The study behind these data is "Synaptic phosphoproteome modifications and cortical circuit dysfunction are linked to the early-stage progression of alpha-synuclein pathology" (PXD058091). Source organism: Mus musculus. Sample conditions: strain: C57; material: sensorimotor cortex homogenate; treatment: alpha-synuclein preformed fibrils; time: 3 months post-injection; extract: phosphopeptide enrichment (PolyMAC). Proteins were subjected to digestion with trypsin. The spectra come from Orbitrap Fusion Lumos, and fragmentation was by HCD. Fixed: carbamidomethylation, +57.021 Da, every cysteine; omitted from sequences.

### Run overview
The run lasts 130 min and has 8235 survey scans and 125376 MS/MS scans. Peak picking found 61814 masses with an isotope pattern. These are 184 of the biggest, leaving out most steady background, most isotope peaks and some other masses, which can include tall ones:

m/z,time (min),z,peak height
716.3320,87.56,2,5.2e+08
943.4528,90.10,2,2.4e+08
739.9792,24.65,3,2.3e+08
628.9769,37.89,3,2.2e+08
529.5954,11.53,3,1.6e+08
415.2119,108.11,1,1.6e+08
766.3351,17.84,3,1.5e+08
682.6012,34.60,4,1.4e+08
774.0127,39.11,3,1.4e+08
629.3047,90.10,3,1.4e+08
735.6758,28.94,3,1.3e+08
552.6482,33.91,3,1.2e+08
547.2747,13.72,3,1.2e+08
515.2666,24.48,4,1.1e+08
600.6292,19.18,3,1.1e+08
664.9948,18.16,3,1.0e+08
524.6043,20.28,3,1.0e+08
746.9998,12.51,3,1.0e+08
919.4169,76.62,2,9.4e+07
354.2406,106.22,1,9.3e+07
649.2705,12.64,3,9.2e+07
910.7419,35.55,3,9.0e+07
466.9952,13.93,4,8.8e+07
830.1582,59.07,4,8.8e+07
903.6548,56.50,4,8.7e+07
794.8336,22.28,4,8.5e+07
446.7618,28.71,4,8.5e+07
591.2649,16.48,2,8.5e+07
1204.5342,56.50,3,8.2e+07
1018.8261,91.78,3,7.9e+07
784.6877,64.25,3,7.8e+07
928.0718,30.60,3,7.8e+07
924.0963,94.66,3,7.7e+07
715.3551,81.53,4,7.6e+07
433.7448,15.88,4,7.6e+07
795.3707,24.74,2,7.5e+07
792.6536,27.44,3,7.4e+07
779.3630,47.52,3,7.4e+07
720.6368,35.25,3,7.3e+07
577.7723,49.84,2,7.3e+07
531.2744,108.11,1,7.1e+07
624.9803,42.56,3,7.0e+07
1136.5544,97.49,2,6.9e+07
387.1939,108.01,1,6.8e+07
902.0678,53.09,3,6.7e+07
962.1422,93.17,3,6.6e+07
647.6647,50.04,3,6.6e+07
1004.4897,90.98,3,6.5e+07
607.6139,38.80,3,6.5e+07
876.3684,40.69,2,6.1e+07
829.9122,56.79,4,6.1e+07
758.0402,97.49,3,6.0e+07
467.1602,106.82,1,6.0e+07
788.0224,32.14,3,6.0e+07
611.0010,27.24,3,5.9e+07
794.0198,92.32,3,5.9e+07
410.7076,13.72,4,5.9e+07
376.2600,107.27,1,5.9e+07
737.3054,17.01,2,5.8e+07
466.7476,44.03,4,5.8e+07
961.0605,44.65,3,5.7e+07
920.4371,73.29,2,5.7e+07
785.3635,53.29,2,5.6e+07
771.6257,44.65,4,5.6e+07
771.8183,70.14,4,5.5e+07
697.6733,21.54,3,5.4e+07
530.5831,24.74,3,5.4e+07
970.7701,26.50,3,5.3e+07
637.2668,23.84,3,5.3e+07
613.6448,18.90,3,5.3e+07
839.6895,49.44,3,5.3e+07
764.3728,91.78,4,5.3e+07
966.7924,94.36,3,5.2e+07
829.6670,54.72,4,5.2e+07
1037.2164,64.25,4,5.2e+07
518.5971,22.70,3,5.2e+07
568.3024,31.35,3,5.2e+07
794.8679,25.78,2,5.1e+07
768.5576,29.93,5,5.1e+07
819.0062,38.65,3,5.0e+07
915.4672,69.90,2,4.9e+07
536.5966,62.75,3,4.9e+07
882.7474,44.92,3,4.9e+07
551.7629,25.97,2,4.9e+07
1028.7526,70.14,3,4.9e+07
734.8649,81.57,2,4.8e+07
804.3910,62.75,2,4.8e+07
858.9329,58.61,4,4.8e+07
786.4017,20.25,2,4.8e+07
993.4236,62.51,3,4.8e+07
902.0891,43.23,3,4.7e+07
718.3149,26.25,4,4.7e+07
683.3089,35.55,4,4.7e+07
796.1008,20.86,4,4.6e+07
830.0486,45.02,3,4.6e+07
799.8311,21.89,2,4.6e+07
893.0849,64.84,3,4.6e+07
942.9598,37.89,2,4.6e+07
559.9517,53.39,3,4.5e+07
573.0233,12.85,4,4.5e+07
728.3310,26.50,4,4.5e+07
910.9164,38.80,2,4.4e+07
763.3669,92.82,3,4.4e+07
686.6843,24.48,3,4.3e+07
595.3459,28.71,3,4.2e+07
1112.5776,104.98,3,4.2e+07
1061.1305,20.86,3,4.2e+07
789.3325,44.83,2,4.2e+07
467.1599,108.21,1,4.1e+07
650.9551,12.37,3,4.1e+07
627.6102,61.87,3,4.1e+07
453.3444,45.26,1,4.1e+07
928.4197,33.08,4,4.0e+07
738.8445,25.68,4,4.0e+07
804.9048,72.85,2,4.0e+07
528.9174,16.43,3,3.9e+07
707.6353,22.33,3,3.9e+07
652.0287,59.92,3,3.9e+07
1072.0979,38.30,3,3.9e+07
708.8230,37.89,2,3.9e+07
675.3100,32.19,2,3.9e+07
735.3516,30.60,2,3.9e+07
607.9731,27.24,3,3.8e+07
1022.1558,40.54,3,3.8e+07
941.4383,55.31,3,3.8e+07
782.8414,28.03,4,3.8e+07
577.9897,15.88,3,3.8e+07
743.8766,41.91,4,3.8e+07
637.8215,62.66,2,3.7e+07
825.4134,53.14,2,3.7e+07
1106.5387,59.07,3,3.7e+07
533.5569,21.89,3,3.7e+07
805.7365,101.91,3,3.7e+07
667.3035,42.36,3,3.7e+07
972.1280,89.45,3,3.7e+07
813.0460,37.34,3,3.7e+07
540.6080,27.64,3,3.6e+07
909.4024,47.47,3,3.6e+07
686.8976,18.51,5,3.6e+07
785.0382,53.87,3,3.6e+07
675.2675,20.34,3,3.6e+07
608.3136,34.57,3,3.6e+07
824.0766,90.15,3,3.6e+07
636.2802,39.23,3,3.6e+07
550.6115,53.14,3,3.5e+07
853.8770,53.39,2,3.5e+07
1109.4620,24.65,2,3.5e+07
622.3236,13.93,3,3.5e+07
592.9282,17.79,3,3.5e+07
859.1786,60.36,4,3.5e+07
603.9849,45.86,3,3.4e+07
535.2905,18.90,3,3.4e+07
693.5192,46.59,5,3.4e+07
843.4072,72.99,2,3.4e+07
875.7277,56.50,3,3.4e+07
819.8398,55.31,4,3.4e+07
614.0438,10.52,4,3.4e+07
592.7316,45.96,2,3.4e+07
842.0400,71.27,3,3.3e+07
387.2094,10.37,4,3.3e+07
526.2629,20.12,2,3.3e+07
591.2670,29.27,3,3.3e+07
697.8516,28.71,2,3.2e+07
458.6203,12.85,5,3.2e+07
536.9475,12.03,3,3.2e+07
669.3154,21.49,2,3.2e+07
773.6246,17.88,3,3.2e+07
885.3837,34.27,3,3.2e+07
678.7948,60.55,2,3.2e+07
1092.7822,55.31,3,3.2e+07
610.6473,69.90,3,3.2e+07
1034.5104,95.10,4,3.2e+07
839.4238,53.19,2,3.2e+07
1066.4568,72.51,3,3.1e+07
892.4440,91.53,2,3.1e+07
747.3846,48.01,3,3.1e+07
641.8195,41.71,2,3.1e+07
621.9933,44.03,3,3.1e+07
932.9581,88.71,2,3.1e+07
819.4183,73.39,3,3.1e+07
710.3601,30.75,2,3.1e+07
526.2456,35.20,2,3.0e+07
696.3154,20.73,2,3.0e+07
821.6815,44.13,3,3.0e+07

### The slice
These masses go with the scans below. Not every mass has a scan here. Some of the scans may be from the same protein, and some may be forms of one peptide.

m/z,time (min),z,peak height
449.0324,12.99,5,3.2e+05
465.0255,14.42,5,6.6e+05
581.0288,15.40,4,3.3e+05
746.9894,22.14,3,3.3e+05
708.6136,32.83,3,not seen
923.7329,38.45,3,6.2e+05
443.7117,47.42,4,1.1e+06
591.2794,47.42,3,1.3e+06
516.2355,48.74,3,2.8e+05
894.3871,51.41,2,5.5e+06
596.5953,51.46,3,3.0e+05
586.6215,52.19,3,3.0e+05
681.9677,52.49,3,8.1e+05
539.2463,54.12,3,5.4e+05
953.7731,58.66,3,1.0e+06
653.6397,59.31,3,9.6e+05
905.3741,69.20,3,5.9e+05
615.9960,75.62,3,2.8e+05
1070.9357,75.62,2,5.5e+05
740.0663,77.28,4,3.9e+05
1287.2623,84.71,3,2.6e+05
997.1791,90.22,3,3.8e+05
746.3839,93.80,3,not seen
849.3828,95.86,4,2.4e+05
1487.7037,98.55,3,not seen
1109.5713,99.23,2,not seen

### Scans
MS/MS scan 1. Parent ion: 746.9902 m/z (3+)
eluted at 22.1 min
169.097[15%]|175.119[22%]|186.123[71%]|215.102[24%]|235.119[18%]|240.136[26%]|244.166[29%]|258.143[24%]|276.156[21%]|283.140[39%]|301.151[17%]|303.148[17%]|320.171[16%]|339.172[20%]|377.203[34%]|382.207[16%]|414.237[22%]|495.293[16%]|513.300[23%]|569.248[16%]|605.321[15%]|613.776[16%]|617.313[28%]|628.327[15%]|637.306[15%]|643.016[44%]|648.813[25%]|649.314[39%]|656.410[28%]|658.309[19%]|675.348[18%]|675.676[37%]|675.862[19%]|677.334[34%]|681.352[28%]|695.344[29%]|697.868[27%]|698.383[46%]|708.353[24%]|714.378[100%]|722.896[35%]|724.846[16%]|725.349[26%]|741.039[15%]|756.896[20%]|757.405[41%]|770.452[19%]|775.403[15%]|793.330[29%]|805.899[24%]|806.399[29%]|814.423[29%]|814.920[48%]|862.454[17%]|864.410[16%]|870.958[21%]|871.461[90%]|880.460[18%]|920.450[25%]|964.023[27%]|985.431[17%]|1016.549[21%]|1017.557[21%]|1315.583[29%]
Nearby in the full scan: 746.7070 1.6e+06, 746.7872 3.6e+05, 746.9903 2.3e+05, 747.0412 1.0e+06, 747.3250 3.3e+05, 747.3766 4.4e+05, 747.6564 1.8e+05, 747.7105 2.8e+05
Call: YRPGYSSSSTSAAMPHS[+79.9663]SSAK 0.40; else YRPGYSSSSTSAAMPHSS[+79.9663]SAK 0.25; else YRPGYSSSSTSAAMPHSSS[+79.9663]AK 0.20
The doubt is over which residue is modified.
Labelled peaks (best match): 303.148 -> b2-NH3, 320.171 -> b2, 613.776 -> b12-H2O 2+, 637.306 -> b5, 658.309 -> b13 2+, 695.344 -> y7-H3PO4, 793.330 -> y7, 985.431 -> b9, 1315.583 -> b13

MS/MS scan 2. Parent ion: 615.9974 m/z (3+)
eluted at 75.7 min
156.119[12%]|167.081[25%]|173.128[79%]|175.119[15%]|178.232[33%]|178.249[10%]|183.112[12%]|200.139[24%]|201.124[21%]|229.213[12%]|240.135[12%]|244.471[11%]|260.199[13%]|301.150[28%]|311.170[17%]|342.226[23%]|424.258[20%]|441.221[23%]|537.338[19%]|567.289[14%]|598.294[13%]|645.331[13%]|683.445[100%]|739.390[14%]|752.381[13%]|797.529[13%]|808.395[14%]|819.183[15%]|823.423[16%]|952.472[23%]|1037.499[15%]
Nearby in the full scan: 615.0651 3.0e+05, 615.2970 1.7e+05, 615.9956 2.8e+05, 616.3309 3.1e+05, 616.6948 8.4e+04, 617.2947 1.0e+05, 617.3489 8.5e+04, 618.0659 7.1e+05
Call: SLKEPS[+79.9663]QEALPVNLLK 0.65; else S[+79.9663]LKEPSQEALPVNLLK 0.20
The doubt is over which residue is modified.
Labelled peaks (best match): 173.128 -> a2, 183.112 -> b2-H2O, 201.124 -> b2, 260.199 -> y2, 311.170 -> int PVN, 342.226 -> y6 2+, 424.258 -> int LPVN, 441.221 -> b8-H3PO4 2+, 537.338 -> int PVNLL, 683.445 -> y6, 952.472 -> b9-H3PO4

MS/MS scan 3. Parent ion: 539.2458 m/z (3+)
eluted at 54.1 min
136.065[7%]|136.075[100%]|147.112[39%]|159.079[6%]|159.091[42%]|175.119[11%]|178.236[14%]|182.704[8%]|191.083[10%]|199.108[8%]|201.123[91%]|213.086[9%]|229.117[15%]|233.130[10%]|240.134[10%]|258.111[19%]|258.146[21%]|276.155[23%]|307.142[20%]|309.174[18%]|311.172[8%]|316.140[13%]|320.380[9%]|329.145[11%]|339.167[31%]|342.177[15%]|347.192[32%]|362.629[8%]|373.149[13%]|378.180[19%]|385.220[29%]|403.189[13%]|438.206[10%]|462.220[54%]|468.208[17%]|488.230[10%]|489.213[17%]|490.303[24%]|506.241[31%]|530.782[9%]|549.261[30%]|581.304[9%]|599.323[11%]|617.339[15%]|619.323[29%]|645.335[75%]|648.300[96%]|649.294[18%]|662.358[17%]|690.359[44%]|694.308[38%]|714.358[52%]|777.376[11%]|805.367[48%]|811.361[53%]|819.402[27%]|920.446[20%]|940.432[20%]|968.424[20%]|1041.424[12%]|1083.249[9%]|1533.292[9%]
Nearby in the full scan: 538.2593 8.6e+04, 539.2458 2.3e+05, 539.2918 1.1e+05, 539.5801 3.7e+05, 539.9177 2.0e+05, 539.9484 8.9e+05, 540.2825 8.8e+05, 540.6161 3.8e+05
Call: DIRPYCYWDAEK 0.99
Labelled peaks: 136.075 -> immonium Y, 147.112 -> y1, 159.091 -> immonium W, 201.123 -> a2, 229.117 -> b2, 233.130 -> b4-NH3 2+, 258.146 -> y2-H2O, 276.155 -> y2, 316.140 -> y5-NH3 2+, 347.192 -> y3, 373.149 -> int WDA, 385.220 -> b3, 403.189 -> b6 2+, 462.220 -> y4, 617.339 -> a5, 645.335 -> b5, 648.300 -> y5, 694.308 -> y10 2+, 777.376 -> a6, 805.367 -> b6, 811.361 -> y6, 940.432 -> a7, 968.424 -> b7
Probably mixed in: VNQIGSVTEAIQACK, charge 3, m/z 539.95; its peaks: 307.142 -> y2, 342.177 -> b3, 378.180 -> y3, 506.241 -> y4, 619.323 -> y5, 690.359 -> y6, 819.402 -> y7, 920.446 -> y8

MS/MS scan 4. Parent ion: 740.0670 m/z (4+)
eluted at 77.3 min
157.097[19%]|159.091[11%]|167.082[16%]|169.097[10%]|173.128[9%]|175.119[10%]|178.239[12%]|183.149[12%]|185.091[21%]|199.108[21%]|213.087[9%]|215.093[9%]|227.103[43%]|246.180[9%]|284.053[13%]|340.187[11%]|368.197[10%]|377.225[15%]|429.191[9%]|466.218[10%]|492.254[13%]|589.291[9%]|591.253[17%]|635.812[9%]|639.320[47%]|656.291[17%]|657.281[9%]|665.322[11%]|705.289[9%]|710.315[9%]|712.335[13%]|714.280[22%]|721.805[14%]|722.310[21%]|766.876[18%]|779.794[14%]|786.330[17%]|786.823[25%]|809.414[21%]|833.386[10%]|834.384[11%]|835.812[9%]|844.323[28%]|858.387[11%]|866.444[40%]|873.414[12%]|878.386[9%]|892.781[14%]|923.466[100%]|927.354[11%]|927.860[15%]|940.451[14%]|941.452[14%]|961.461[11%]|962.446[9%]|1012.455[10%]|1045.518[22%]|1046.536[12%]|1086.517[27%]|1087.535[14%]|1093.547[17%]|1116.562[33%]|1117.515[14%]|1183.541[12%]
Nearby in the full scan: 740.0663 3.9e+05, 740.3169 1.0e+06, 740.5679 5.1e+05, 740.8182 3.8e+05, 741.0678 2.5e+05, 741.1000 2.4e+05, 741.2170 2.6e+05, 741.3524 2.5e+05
Call: MKDSENKGASS[+79.9663]PDMEPSYGGGLFDMVK 0.75; else MKDSENKGAS[+79.9663]SPDMEPSYGGGLFDMVK 0.25
The doubt is over which residue is modified.
Labelled peaks (best match): 157.097 -> int PS-CO, 167.082 -> int PS-H2O, 185.091 -> int PS, 199.108 -> int EP-CO, 213.087 -> int PD, 227.103 -> int EP, 246.180 -> y2, 368.197 -> y6-NH3 2+, 377.225 -> y3, 492.254 -> y4, 591.253 -> b5, 635.812 -> y12 2+, 639.320 -> y5, 705.289 -> b6, 714.280 -> b13 2+, 779.794 -> b14 2+, 809.414 -> y7, 833.386 -> b7, 834.384 -> b7 13C, 835.812 -> b15-NH3 2+, 844.323 -> b15 2+, 866.444 -> y8, 923.466 -> y9, 927.354 -> b17-H2O 2+, 927.860 -> b17-NH3 2+, 1086.517 -> y10, 1117.515 -> b11-H3PO4

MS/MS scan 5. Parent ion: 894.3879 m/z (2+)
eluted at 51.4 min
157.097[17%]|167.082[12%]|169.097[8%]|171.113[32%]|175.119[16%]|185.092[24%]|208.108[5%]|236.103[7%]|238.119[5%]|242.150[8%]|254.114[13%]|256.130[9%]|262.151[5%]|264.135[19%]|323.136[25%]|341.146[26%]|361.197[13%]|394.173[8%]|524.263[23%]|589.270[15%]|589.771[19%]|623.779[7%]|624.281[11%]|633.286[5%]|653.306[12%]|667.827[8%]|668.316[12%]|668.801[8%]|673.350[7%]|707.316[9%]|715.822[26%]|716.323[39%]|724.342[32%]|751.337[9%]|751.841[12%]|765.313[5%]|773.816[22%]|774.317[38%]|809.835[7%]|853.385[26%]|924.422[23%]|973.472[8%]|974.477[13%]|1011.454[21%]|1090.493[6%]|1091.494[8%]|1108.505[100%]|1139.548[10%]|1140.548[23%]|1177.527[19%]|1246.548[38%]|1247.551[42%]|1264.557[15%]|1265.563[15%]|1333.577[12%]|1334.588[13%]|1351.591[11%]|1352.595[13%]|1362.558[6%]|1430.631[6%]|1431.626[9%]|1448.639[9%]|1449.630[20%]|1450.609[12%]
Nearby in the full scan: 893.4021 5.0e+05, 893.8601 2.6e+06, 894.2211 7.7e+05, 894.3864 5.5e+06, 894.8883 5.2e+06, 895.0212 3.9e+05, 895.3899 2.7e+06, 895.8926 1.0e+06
Call: VAAPSSS[+79.9663]PSAEAEYWR 0.99
Labelled peaks: 157.097 -> int PS-CO, 167.082 -> int PS-H2O, 169.097 -> int AP, 171.113 -> b2, 175.119 -> y1, 185.092 -> int PS, 238.119 -> int APS-H2O, 242.150 -> b3, 256.130 -> int APS, 361.197 -> y2, 524.263 -> y3, 589.270 -> y10-H3PO4 2+, 589.771 -> y10-H3PO4 2+ 13C, 653.306 -> y4, 707.316 -> y5-NH3, 724.342 -> y5, 773.816 -> y13 2+, 774.317 -> y13 2+ 13C, 853.385 -> y6, 924.422 -> y7, 1011.454 -> y8, 1090.493 -> y9-H2O, 1091.494 -> y9-H2O 13C, 1108.505 -> y9, 1177.527 -> y10-H3PO4, 1264.557 -> y11-H3PO4, 1265.563 -> y11-H3PO4 13C, 1351.591 -> y12-H3PO4, 1352.595 -> y12-H3PO4 13C, 1448.639 -> y13-H3PO4

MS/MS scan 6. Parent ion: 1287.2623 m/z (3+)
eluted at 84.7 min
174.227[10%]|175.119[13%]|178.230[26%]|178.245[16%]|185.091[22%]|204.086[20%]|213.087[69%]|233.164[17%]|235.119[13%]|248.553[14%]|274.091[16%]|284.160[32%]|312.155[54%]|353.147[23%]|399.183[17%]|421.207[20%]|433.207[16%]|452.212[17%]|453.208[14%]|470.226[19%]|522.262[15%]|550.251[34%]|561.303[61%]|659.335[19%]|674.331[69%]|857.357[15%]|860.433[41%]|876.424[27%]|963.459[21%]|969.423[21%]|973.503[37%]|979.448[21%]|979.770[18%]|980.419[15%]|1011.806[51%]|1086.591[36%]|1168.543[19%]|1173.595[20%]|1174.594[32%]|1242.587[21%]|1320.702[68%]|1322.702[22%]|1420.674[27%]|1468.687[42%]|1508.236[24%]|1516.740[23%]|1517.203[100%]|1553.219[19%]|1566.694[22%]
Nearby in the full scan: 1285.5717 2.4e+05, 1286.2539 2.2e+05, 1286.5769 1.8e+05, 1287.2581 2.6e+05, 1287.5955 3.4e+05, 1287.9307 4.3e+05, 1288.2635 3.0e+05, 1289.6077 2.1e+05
Call: FLPDVSAPPPEEPHSDS[+79.9663]EGAGSGAQPHLLSVPELCR 0.30; else FLPDVSAPPPEEPHS[+79.9663]DSEGAGSGAQPHLLSVPELCR 0.25; else FLPDVSAPPPEEPHSDSEGAGS[+79.9663]GAQPHLLSVPELCR 0.25; else FLPDVS[+79.9663]APPPEEPHSDSEGAGSGAQPHLLSVPELCR 0.05
The doubt is over which residue is modified.
Labelled peaks (best match): 175.119 -> y1, 233.164 -> a2, 284.160 -> int SVP, 312.155 -> int PDV, 399.183 -> int PDVS, 421.207 -> int PPPE, 470.226 -> int PDVSA, 550.251 -> int PPPEE, 659.335 -> b6, 674.331 -> y5, 860.433 -> y7, 973.503 -> y8, 1086.591 -> y9, 1320.702 -> y11, 1516.740 -> y29-H3PO4 2+, 1517.203 -> y28 2+

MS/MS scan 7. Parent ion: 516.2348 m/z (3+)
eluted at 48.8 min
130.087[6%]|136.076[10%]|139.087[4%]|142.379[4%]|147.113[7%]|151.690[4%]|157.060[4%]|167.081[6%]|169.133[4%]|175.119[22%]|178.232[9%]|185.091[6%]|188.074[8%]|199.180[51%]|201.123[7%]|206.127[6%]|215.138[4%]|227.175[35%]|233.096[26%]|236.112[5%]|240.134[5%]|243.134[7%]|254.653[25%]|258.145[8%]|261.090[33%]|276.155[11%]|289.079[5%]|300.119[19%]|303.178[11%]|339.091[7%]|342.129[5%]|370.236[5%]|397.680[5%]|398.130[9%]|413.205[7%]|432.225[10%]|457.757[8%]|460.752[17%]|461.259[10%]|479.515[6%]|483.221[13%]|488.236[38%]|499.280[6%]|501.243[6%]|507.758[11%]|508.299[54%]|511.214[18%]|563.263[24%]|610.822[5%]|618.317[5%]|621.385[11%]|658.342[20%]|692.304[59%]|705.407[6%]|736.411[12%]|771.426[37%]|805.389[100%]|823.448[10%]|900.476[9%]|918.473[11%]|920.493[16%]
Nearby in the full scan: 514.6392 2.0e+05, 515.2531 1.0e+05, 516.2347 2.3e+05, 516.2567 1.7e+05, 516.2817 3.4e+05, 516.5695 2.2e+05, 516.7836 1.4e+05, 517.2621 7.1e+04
Call: SS[+79.9663]DSGLPSDIPHVR 0.45; else S[+79.9663]SDSGLPSDIPHVR 0.35; else SSDS[+79.9663]GLPSDIPHVR 0.15
The doubt is over which residue is modified.
Labelled peaks (best match): 157.060 -> b2-H3PO4, 175.119 -> y1, 206.127 -> y3 2+, 254.653 -> y4 2+, 460.752 -> y8 2+, 508.299 -> y4, 621.385 -> y5, 736.411 -> y6, 823.448 -> y7, 920.493 -> y8

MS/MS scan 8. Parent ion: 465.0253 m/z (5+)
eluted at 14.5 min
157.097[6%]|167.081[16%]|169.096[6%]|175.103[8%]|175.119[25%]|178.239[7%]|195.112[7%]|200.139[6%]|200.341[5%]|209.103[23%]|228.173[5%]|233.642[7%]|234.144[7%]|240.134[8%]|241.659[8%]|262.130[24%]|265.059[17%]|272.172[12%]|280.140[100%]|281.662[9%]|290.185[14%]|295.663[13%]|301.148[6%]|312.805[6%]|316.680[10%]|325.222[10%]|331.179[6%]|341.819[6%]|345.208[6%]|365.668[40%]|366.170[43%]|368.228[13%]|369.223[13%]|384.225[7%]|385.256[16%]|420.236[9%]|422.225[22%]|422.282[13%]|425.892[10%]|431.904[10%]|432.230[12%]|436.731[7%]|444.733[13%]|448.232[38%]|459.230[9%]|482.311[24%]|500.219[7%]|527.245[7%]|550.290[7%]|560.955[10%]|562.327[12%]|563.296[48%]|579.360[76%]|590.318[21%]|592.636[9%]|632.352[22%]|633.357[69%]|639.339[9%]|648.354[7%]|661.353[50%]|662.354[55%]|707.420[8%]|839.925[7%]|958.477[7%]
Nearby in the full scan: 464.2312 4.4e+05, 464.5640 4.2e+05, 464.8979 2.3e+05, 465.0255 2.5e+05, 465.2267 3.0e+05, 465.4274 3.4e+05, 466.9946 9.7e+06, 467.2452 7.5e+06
Call: HAAPAPS[+79.9663]AKSS[+79.9663]PSKHQPPPIR 0.20; else HAAPAPSAKS[+79.9663]S[+79.9663]PSKHQPPPIR 0.20; else HAAPAPSAKSS[+79.9663]PS[+79.9663]KHQPPPIR 0.20; else HAAPAPS[+79.9663]AKSSPS[+79.9663]KHQPPPIR 0.10
The doubt is over which residue is modified.
Labelled peaks (best match): 175.119 -> y1, 209.103 -> b2, 240.134 -> int AAP, 241.659 -> y4 2+, 262.130 -> b3-H2O, 280.140 -> b3, 290.185 -> y5 2+, 368.228 -> y3-NH3, 385.256 -> y3, 420.236 -> a5, 448.232 -> b5, 482.311 -> y4, 562.327 -> y5-NH3, 579.360 -> y5, 707.420 -> y6, 839.925 -> y15-H3PO4 2+

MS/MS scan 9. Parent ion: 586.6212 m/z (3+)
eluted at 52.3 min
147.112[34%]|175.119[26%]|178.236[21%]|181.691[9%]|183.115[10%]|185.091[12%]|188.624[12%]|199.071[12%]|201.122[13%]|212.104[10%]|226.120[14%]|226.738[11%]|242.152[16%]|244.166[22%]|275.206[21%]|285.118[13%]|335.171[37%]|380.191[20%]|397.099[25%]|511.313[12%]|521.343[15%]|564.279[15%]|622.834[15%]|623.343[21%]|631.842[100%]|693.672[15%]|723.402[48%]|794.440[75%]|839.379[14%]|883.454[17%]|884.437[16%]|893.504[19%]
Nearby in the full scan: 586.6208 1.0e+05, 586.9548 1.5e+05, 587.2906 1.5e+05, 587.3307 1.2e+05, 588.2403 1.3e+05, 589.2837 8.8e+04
Call: QSS[+79.9663]LPGTGGVASDFVKK 0.75; else QS[+79.9663]SLPGTGGVASDFVKK 0.20; else QSSLPGT[+79.9663]GGVASDFVKK 0.05
The doubt is over which residue is modified.
Labelled peaks (best match): 147.112 -> y1, 199.071 -> b2-NH3, 275.206 -> y2, 285.118 -> b3-H3PO4, 521.343 -> y4, 622.834 -> y13-H2O 2+, 631.842 -> y13 2+, 723.402 -> y6, 794.440 -> y7, 893.504 -> y8

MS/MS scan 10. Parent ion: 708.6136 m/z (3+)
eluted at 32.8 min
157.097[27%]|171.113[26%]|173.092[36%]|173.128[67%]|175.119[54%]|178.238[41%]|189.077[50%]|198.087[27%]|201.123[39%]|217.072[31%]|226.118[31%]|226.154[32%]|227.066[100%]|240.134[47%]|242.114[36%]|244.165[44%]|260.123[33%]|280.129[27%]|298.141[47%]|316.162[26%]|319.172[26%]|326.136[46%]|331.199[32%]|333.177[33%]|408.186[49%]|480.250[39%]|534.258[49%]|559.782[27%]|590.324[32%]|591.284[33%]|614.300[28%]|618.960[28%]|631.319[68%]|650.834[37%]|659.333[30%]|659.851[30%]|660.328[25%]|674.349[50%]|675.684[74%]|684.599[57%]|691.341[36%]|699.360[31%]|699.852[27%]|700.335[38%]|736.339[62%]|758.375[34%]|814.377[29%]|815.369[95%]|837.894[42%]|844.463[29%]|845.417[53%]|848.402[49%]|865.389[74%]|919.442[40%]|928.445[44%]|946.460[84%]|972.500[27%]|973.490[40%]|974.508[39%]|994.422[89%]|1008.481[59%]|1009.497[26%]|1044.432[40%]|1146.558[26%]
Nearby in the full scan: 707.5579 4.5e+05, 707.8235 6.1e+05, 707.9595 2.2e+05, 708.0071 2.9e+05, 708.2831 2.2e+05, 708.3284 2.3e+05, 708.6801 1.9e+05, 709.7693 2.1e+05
Call: VAS[+79.9663]VEEGDETLDS[+79.9663]PGSQSR selected as M+1 0.60; else VASVEEGDET[+79.9663]LDS[+79.9663]PGSQSR selected as M+1 0.25
The doubt is over which residue is modified.
Labelled peaks (best match): 171.113 -> b2, 175.119 -> y1, 240.134 -> b3-H3PO4, 316.162 -> y6 2+, 408.186 -> y8-H3PO4 2+, 534.258 -> y5, 614.300 -> y6-NH3, 631.319 -> y6, 700.335 -> y7-H3PO4, 815.369 -> y8-H3PO4, 928.445 -> y9-H3PO4

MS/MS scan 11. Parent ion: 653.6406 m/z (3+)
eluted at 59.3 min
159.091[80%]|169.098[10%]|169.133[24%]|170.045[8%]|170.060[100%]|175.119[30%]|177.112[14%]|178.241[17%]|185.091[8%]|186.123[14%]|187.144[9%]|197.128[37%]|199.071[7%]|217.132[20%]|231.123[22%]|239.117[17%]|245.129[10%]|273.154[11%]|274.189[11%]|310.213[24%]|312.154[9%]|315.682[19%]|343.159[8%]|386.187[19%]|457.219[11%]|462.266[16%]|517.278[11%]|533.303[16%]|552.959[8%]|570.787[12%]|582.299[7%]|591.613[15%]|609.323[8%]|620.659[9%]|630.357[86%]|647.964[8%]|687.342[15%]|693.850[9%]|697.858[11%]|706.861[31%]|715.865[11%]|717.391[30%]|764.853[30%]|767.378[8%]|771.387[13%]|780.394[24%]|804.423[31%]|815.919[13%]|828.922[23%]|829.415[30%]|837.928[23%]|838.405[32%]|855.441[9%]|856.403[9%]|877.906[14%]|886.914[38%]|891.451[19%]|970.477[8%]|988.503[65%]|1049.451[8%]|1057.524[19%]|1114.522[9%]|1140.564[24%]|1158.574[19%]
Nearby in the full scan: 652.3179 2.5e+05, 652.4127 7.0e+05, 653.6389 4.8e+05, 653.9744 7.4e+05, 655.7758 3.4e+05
Call: WPFSGKTS[+79.9663]PSSSPASLSR 0.98
Labelled peaks: 159.091 -> immonium W, 169.098 -> int PA, 175.119 -> y1, 185.091 -> int PS, 186.123 -> int GK, 217.132 -> int PF-CO, 245.129 -> int PF, 273.154 -> int SGK, 315.682 -> y6 2+, 343.159 -> int SSPA, 462.266 -> y4, 517.278 -> int PFSGK, 533.303 -> y5, 591.613 -> y17 3+, 630.357 -> y6, 647.964 -> precursor-NH3 3+, 715.865 -> y15-H3PO4 2+, 717.391 -> y7, 764.853 -> y15 2+, 804.423 -> y8, 837.928 -> y17-H3PO4 2+, 877.906 -> y17-H2O 2+, 886.914 -> y17 2+, 891.451 -> y9, 970.477 -> b9-H3PO4, 988.503 -> y10, 1158.574 -> y12-H3PO4

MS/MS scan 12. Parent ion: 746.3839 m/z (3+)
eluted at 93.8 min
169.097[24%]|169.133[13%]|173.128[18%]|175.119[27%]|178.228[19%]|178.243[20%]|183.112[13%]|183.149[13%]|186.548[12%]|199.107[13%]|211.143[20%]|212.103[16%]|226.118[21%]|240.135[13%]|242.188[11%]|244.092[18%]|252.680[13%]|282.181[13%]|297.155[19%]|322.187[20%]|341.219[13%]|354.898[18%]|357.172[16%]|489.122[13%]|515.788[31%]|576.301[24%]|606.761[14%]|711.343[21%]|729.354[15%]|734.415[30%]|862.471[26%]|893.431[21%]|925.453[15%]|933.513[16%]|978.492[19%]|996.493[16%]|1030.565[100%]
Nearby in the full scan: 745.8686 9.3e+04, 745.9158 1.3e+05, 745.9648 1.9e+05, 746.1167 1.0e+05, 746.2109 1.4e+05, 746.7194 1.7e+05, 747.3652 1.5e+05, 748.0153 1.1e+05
Call: GLGS[+79.9663]TQGQTIALPAQGLIEFR 0.55; else GLGSTQGQT[+79.9663]IALPAQGLIEFR 0.25; else GLGST[+79.9663]QGQTIALPAQGLIEFR 0.15
The doubt is over which residue is modified.
Labelled peaks (best match): 169.097 -> int PA, 175.119 -> y1, 183.149 -> int LP-CO, 211.143 -> int LP, 226.118 -> y3 2+, 282.181 -> int ALP, 297.155 -> b4-H3PO4, 322.187 -> y2, 515.788 -> y9 2+, 711.343 -> b8-H3PO4, 734.415 -> y6, 862.471 -> y7, 933.513 -> y8, 1030.565 -> y9

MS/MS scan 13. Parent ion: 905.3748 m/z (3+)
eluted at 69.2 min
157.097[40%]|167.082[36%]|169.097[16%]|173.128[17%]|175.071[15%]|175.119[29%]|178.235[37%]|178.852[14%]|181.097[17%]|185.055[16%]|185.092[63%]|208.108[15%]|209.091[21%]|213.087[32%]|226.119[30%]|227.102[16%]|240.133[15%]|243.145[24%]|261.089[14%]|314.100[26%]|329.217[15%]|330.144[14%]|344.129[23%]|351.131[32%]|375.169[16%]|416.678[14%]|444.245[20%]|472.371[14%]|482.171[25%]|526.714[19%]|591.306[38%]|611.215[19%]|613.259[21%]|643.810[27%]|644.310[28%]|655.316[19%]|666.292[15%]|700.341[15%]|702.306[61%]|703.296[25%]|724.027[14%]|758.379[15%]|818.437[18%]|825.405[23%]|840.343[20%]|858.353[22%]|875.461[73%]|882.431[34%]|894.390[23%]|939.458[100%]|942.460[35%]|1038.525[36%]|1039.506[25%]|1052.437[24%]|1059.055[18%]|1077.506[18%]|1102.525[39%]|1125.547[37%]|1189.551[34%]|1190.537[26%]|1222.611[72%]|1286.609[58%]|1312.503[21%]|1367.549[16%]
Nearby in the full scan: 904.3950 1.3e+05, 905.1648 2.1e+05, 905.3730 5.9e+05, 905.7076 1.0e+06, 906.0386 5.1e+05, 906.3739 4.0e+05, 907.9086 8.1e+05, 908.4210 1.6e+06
Call: DSENKGASS[+79.9663]PDMEPSYGGGLFDM[+15.9949]VK 0.60; else DSENKGAS[+79.9663]SPDMEPSYGGGLFDM[+15.9949]VK 0.25
The doubt is over which residue is modified.
Labelled peaks (best match): 175.071 -> a2, 185.055 -> b2-H2O, 314.100 -> b3-H2O, 329.217 -> y3-CH4SO, 344.129 -> int PDM, 444.245 -> y4-CH4SO, 613.259 -> b6-H2O, 643.810 -> y12 2+, 644.310 -> y12 2+ 13C, 655.316 -> y5, 702.306 -> b7, 818.437 -> y8-CH4SO, 825.405 -> y7, 858.353 -> b9-H3PO4, 875.461 -> y9-CH4SO, 882.431 -> y8, 939.458 -> y9, 1038.525 -> y10-CH4SO, 1102.525 -> y10, 1189.551 -> y11, 1222.611 -> y12-CH4SO, 1286.609 -> y12

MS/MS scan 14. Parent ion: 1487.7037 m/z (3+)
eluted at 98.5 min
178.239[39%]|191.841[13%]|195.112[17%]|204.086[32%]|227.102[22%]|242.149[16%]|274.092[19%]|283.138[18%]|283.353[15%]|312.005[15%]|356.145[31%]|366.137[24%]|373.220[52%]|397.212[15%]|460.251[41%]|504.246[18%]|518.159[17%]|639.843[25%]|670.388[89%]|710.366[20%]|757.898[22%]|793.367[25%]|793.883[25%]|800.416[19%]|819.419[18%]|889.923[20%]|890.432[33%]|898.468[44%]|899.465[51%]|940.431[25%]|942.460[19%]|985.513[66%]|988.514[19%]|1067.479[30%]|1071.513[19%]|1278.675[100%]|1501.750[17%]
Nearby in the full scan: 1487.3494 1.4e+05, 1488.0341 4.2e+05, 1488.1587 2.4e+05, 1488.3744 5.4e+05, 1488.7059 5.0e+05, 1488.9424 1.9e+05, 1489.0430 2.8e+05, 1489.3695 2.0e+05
Call: QLTACPELPHNVQEILGLAQPEEPSS[+79.9663]PS[+79.9663]PPVSPMPLSPTR 0.35; else QLTACPELPHNVQEILGLAQPEEPS[+79.9663]S[+79.9663]PSPPVSPMPLSPTR 0.10; else QLTACPELPHNVQEILGLAQPEEPS[+79.9663]SPS[+79.9663]PPVSPMPLSPTR 0.10
The doubt is over which residue is modified.
Labelled peaks (best match): 195.112 -> int PP, 227.102 -> int PE, 242.149 -> b2, 356.145 -> int PEE, 373.220 -> y3, 397.212 -> b4-NH3, 460.251 -> y4, 639.843 -> y12 2+, 670.388 -> y6, 898.468 -> y8, 899.465 -> y8 13C, 942.460 -> b17-NH3 2+, 985.513 -> y9, 1278.675 -> y12

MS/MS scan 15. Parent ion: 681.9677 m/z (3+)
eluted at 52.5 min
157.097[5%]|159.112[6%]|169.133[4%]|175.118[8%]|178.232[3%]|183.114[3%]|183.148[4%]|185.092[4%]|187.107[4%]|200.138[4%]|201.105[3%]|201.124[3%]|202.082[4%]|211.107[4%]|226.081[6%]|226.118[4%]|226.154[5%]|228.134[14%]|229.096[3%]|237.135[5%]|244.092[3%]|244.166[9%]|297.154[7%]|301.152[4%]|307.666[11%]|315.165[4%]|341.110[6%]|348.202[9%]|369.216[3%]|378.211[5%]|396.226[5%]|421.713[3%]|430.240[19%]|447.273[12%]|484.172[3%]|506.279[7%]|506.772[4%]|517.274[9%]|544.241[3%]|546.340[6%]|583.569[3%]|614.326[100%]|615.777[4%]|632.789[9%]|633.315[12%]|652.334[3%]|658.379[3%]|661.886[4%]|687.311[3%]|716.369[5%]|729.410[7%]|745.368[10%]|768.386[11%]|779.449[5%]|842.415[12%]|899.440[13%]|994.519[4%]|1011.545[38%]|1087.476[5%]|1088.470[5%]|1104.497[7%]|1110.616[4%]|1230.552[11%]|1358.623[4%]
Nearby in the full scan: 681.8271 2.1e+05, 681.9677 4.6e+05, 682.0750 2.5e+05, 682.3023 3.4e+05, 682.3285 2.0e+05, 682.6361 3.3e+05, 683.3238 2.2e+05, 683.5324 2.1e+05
Call: INSVSSQFS[+79.9663]DGPMPSPSAR 0.98
Labelled peaks: 157.097 -> int PS-CO, 159.112 -> int SV-CO, 175.118 -> y1, 185.092 -> int PS, 187.107 -> int SV, 200.138 -> a2, 202.082 -> int NS, 211.107 -> b2-NH3, 228.134 -> b2, 297.154 -> b3-H2O, 301.152 -> int NSV, 307.666 -> y6 2+, 315.165 -> b3, 396.226 -> b4-H2O, 421.713 -> y8 2+, 430.240 -> y4, 517.274 -> y5, 614.326 -> y6, 615.777 -> y12-H3PO4 2+, 745.368 -> y7, 842.415 -> y8, 899.440 -> y9, 1104.497 -> b11-H3PO4, 1230.552 -> y12-H3PO4, 1358.623 -> y13-H3PO4

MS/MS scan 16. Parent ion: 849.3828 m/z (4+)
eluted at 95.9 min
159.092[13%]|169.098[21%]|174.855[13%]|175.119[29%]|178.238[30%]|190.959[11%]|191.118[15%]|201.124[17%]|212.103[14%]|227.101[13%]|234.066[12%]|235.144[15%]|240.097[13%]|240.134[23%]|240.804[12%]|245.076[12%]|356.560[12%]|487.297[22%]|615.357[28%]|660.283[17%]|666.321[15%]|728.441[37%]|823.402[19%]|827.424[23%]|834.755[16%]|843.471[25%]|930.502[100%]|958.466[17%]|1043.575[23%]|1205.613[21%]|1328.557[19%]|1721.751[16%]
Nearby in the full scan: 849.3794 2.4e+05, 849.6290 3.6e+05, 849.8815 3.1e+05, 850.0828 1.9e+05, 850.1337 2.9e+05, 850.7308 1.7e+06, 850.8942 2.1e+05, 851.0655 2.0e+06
Call: TS[+79.9663]SGSDTDIYSFHSATEQEDLLSDIQQAIR 0.10; else TSS[+79.9663]GSDTDIYSFHSATEQEDLLSDIQQAIR 0.10; else TSSGS[+79.9663]DTDIYSFHSATEQEDLLSDIQQAIR 0.10; else TSSGSDTDIYS[+79.9663]FHSATEQEDLLSDIQQAIR 0.05
The doubt is over which residue is modified.
Labelled peaks (best match): 175.119 -> y1, 487.297 -> y4, 615.357 -> y5, 728.441 -> y6, 843.471 -> y7, 930.502 -> y8, 1043.575 -> y9

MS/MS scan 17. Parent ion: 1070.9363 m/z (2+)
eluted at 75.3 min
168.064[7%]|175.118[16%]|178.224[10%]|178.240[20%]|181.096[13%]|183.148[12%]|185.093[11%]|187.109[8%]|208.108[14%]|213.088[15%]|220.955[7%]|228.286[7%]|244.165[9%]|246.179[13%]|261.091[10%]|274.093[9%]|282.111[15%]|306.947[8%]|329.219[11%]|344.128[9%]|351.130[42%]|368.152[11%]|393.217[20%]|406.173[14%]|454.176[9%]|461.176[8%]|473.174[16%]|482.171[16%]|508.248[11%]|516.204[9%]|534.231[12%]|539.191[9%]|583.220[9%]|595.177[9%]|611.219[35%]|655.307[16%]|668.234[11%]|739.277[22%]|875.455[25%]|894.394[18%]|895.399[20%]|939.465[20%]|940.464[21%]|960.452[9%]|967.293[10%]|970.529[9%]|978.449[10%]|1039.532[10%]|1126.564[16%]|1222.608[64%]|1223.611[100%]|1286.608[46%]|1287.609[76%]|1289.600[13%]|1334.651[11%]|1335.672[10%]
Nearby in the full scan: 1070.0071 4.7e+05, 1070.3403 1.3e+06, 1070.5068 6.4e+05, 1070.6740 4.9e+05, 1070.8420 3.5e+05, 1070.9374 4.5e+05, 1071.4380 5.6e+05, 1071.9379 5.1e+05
Call: GASS[+79.9663]PDMEPSYGGGLFDM[+15.9949]VK 0.75; else GAS[+79.9663]SPDMEPSYGGGLFDM[+15.9949]VK 0.15
The doubt is over which residue is modified.
Labelled peaks (best match): 246.179 -> y2, 329.219 -> y3-CH4SO, 393.217 -> y3, 508.248 -> y4, 595.177 -> b6, 655.307 -> y5, 939.465 -> y9, 940.464 -> y9 13C, 1222.608 -> y12-CH4SO, 1286.608 -> y12

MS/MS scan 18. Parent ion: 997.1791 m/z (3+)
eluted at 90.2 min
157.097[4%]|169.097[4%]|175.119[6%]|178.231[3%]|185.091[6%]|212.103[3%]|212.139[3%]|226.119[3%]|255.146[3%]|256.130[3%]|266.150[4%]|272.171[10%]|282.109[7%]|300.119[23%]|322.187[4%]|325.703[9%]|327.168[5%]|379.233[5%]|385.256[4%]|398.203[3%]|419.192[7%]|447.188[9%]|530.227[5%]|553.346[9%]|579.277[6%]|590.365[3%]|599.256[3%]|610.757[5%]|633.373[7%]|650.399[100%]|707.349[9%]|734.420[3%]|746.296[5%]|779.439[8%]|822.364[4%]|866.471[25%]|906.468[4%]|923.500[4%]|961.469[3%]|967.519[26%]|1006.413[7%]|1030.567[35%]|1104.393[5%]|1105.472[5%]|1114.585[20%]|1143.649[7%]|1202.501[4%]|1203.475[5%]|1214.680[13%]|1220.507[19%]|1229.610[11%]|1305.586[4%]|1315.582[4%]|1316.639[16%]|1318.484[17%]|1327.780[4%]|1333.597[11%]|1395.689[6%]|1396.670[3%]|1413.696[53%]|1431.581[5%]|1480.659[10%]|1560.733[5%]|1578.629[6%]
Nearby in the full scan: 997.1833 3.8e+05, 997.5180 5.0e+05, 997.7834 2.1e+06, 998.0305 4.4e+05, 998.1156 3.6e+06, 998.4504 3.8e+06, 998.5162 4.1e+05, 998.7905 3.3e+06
Call: QTVNRGPGLGS[+79.9663]TQGQTIALPAQGLIEFR 0.40; else QTVNRGPGLGSTQGQT[+79.9663]IALPAQGLIEFR 0.25; else QTVNRGPGLGST[+79.9663]QGQTIALPAQGLIEFR 0.20
The doubt is over which residue is modified.
Labelled peaks (best match): 175.119 -> y1, 212.103 -> b2-H2O, 226.119 -> y3 2+, 322.187 -> y2, 734.420 -> y6, 923.500 -> b9, 1030.567 -> y9, 1143.649 -> y10, 1214.680 -> y11, 1327.780 -> y12

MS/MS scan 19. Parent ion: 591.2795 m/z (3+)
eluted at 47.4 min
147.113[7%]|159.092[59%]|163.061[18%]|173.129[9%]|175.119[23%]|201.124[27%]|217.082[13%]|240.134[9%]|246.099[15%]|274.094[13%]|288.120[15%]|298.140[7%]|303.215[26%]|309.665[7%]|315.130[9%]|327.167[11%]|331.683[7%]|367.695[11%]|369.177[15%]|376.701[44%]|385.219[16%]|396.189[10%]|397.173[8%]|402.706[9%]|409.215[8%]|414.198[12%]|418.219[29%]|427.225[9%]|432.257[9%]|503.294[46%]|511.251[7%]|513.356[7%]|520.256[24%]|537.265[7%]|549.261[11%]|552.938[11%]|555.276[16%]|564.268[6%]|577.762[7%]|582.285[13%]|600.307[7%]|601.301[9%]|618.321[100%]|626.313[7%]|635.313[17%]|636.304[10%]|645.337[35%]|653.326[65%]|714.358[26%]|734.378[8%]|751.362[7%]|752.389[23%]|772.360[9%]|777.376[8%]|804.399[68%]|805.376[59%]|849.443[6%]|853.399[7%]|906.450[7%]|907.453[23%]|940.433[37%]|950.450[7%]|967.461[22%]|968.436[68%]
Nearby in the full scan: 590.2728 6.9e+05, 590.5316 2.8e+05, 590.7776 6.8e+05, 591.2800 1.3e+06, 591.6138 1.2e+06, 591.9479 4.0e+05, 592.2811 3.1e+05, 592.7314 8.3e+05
Compared with scan 3, the neutral mass is about 156.10 Da heavier. Recurring here: scan 3's b3, b5, b6 and b7. Moved by the same mass: that scan's y1 to 303.215 (y2 here), y2 to 432.257 (y3 here), y3 to 503.294 (y4 here), y4 to 618.321 (y5 here), y5 to 804.399 (y6 here).
Call: DIRPYCYWDAEKR 0.99
Labelled peaks: 159.092 -> immonium W, 175.119 -> y1, 201.124 -> a2, 303.215 -> y2, 309.665 -> y5 2+, 385.219 -> b3, 402.706 -> y6 2+, 432.257 -> y3, 503.294 -> y4, 552.938 -> y12 3+, 577.762 -> b8 2+, 600.307 -> y5-H2O, 601.301 -> y5-NH3, 618.321 -> y5, 645.337 -> b5, 772.360 -> y11 2+, 777.376 -> a6, 804.399 -> y6, 805.376 -> b6, 940.433 -> a7, 950.450 -> y7-NH3, 967.461 -> y7, 968.436 -> b7

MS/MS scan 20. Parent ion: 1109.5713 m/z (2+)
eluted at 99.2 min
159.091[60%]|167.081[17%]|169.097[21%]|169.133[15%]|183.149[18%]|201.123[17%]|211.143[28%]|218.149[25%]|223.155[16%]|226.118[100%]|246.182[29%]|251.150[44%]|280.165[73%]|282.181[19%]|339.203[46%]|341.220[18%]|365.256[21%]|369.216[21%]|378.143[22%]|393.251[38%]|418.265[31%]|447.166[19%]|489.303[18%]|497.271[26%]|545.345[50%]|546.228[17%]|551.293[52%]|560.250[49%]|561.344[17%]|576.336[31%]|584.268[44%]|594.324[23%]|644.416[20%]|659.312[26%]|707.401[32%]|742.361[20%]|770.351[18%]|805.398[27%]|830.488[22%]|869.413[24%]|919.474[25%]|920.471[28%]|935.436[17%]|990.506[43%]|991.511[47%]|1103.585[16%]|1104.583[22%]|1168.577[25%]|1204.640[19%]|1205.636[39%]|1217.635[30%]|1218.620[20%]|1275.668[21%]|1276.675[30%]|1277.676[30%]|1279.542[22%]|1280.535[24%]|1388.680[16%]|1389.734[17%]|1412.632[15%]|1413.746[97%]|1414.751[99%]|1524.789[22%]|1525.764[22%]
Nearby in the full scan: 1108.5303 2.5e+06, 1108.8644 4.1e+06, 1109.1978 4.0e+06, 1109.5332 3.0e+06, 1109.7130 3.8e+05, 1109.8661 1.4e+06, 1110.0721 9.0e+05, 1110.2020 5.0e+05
Call: LPS[+79.9663]LSVQPVSNADWVWLVK 0.98
Labelled peaks: 159.091 -> immonium W, 183.149 -> a2, 211.143 -> b2, 246.182 -> y2, 280.165 -> b3-H3PO4, 378.143 -> b3, 393.251 -> b4-H3PO4, 545.345 -> y4, 560.250 -> b5-H2O, 584.268 -> int PVSNAD, 644.416 -> y5, 659.312 -> b6-H2O, 707.401 -> b7-H3PO4, 805.398 -> b7, 830.488 -> y6, 1217.635 -> y10, 1413.746 -> y12, 1414.751 -> y12 13C, 1524.789 -> y13-NH3

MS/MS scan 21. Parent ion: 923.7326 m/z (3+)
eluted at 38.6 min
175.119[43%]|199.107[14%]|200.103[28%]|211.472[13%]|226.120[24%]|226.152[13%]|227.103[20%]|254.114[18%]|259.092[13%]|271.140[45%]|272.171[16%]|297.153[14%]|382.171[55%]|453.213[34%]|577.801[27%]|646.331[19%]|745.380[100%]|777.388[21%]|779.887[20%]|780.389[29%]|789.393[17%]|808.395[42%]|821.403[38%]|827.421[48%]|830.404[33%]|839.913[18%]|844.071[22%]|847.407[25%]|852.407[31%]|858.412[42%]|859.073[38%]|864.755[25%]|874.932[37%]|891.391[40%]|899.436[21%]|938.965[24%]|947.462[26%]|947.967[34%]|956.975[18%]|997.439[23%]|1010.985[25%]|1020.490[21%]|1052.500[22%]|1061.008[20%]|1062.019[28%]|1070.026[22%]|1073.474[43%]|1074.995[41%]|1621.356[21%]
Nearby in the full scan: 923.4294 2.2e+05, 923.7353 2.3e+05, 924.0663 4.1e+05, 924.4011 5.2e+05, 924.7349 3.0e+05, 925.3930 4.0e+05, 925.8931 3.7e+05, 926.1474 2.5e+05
Call: [-17.0265]-QAAQATGS[+79.9663]PHTS[+79.9663]PTHGGGRPMPMPVR 0.80; else [-17.0265]-QAAQAT[+79.9663]GSPHTS[+79.9663]PTHGGGRPMPMPVR 0.05
The doubt is over which residue is modified.
Labelled peaks (best match): 175.119 -> y1, 226.120 -> a3, 254.114 -> b3, 271.140 -> int AAQ, 382.171 -> b4, 453.213 -> b5, 577.801 -> y11 2+, 646.331 -> y12 2+, 745.380 -> y14 2+, 779.887 -> y15-H3PO4 2+, 780.389 -> y15-H3PO4 2+ 13C, 827.421 -> y7, 830.404 -> y16-H3PO4 2+, 947.462 -> y18-H3PO4 2+, 947.967 -> y18-H3PO4 2+ 13C

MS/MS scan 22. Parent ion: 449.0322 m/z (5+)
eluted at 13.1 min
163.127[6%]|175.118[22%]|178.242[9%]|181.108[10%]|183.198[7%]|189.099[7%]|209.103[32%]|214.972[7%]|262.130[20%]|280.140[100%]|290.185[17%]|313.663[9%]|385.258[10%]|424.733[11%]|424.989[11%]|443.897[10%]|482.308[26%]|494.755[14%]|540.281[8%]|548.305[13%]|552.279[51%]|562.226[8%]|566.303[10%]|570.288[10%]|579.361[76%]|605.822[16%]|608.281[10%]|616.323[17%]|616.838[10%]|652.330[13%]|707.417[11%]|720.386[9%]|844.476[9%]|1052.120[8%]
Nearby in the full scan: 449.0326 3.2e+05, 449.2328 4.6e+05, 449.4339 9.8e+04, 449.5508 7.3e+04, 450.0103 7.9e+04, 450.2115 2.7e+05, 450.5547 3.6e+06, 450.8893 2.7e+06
Call: HAAPAPSAKSSPS[+79.9663]KHQPPPIR 0.40; else HAAPAPSAKSS[+79.9663]PSKHQPPPIR 0.35; else HAAPAPSAKS[+79.9663]SPSKHQPPPIR 0.15; else HAAPAPS[+79.9663]AKSSPSKHQPPPIR 0.10
The doubt is over which residue is modified.
Labelled peaks (best match): 175.118 -> y1, 181.108 -> a2, 189.099 -> b4 2+, 209.103 -> b2, 262.130 -> b3-H2O, 280.140 -> b3, 290.185 -> y5 2+, 385.258 -> y3, 482.308 -> y4, 570.288 -> y9 2+, 579.361 -> y5, 707.417 -> y6, 844.476 -> y7

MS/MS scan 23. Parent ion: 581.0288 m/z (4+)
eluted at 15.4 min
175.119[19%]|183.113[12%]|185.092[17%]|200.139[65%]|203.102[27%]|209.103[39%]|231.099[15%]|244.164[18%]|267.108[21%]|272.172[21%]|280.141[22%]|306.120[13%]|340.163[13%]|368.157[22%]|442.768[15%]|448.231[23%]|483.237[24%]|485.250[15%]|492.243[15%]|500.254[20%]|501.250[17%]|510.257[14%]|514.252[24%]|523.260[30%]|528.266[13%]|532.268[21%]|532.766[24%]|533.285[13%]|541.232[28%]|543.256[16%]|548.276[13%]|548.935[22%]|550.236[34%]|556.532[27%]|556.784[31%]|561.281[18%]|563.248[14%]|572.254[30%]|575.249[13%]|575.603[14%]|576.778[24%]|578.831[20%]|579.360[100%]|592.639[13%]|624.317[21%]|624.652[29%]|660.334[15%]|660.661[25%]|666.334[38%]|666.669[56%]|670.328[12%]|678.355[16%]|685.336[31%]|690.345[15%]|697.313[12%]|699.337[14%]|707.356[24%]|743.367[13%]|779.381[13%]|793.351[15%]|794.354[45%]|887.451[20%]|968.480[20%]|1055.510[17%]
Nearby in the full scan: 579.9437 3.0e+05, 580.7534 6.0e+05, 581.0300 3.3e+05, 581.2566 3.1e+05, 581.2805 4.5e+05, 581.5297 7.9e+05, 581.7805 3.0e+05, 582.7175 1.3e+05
Call: HAAPAPS[+79.9663]AKSS[+79.9663]PSKHQPPPIR 0.45; else HAAPAPSAKS[+79.9663]S[+79.9663]PSKHQPPPIR 0.20; else HAAPAPS[+79.9663]AKS[+79.9663]SPSKHQPPPIR 0.15
The doubt is over which residue is modified.
Labelled peaks (best match): 175.119 -> y1, 209.103 -> b2, 280.141 -> b3, 448.231 -> b5, 556.532 -> precursor-H3PO4 4+, 556.784 -> precursor-H3PO4 4+ 13C, 576.778 -> precursor-NH3 4+, 578.831 -> y10 2+, 579.360 -> y5, 685.336 -> b8-H3PO4

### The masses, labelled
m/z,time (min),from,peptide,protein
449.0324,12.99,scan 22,HAAPAPSAKSSPS[+79.9663]KHQPPPIR (site uncertain),Crmp1
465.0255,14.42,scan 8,HAAPAPS[+79.9663]AKSS[+79.9663]PSKHQPPPIR (only a guess),"Crmp1, if the peptide is right"
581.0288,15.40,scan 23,HAAPAPS[+79.9663]AKSS[+79.9663]PSKHQPPPIR (site uncertain),Crmp1
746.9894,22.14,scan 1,YRPGYSSSSTSAAMPHS[+79.9663]SSAK (site uncertain),Zdhhc5
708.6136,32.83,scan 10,VAS[+79.9663]VEEGDETLDS[+79.9663]PGSQSR selected as M+1 (site uncertain),Plch2
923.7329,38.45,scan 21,[-17.0265]-QAAQATGS[+79.9663]PHTS[+79.9663]PTHGGGRPMPMPVR (site uncertain),Dtnb
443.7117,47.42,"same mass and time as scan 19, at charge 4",DIRPYCYWDAEKR,Got1
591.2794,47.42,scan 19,DIRPYCYWDAEKR,Got1
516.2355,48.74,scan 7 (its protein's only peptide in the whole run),SS[+79.9663]DSGLPSDIPHVR (site uncertain),Treml1 (rests on one peptide)
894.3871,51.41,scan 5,VAAPSSS[+79.9663]PSAEAEYWR,Arfgef3
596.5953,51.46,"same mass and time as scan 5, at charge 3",VAAPSSS[+79.9663]PSAEAEYWR,Arfgef3
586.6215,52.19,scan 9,QSS[+79.9663]LPGTGGVASDFVKK (site uncertain),Wnk2
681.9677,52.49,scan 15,INSVSSQFS[+79.9663]DGPMPSPSAR,Ptprn2
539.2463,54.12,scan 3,DIRPYCYWDAEK,Got1
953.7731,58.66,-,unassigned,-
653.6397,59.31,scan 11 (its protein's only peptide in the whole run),WPFSGKTS[+79.9663]PSSSPASLSR,Pcyt1a (rests on one peptide)
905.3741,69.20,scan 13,DSENKGASS[+79.9663]PDMEPSYGGGLFDM[+15.9949]VK (site uncertain),Dnajc6
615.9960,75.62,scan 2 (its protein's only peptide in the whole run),SLKEPS[+79.9663]QEALPVNLLK (site uncertain),Kctd14 (rests on one peptide)
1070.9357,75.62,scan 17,GASS[+79.9663]PDMEPSYGGGLFDM[+15.9949]VK (site uncertain),Dnajc6
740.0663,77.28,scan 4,MKDSENKGASS[+79.9663]PDMEPSYGGGLFDMVK (site uncertain),Dnajc6
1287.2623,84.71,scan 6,FLPDVSAPPPEEPHSDS[+79.9663]EGAGSGAQPHLLSVPELCR (site uncertain),Retreg2
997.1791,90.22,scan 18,QTVNRGPGLGS[+79.9663]TQGQTIALPAQGLIEFR (site uncertain),Pura
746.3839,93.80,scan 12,GLGS[+79.9663]TQGQTIALPAQGLIEFR (site uncertain),Pura
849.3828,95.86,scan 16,TS[+79.9663]SGSDTDIYSFHSATEQEDLLSDIQQAIR (only a guess),"Fmn2, if the peptide is right"
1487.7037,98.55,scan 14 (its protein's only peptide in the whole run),QLTACPELPHNVQEILGLAQPEEPSS[+79.9663]PS[+79.9663]PPVSPMPLSPTR (only a guess),"Tbc1d17, if the peptide is right (rests on one peptide)"
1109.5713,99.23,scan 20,LPS[+79.9663]LSVQPVSNADWVWLVK,Arfgef3

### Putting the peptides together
- Scans 3 and 19: 2 peptides of Aspartate aminotransferase, cytoplasmic (Got1, P05201). These scans cover residues 155-167 of its 413 residues.
- Scans 4, 13 and 17: 3 peptides of Auxilin (Dnajc6, Q80TZ3). These scans cover residues 26-52 of its 938 residues.
- Scans 5 and 20: 2 peptides of Brefeldin A-inhibited guanine nucleotide-exchange protein 3 (Arfgef3, Q3UGY8). These scans cover residues 1640-1655 and 1879-1897 of its 2170 residues.
- Scans 12 and 18: 2 peptides of Transcriptional activator protein Pur-alpha (Pura, P42669). These scans cover residues 171-198 of its 321 residues.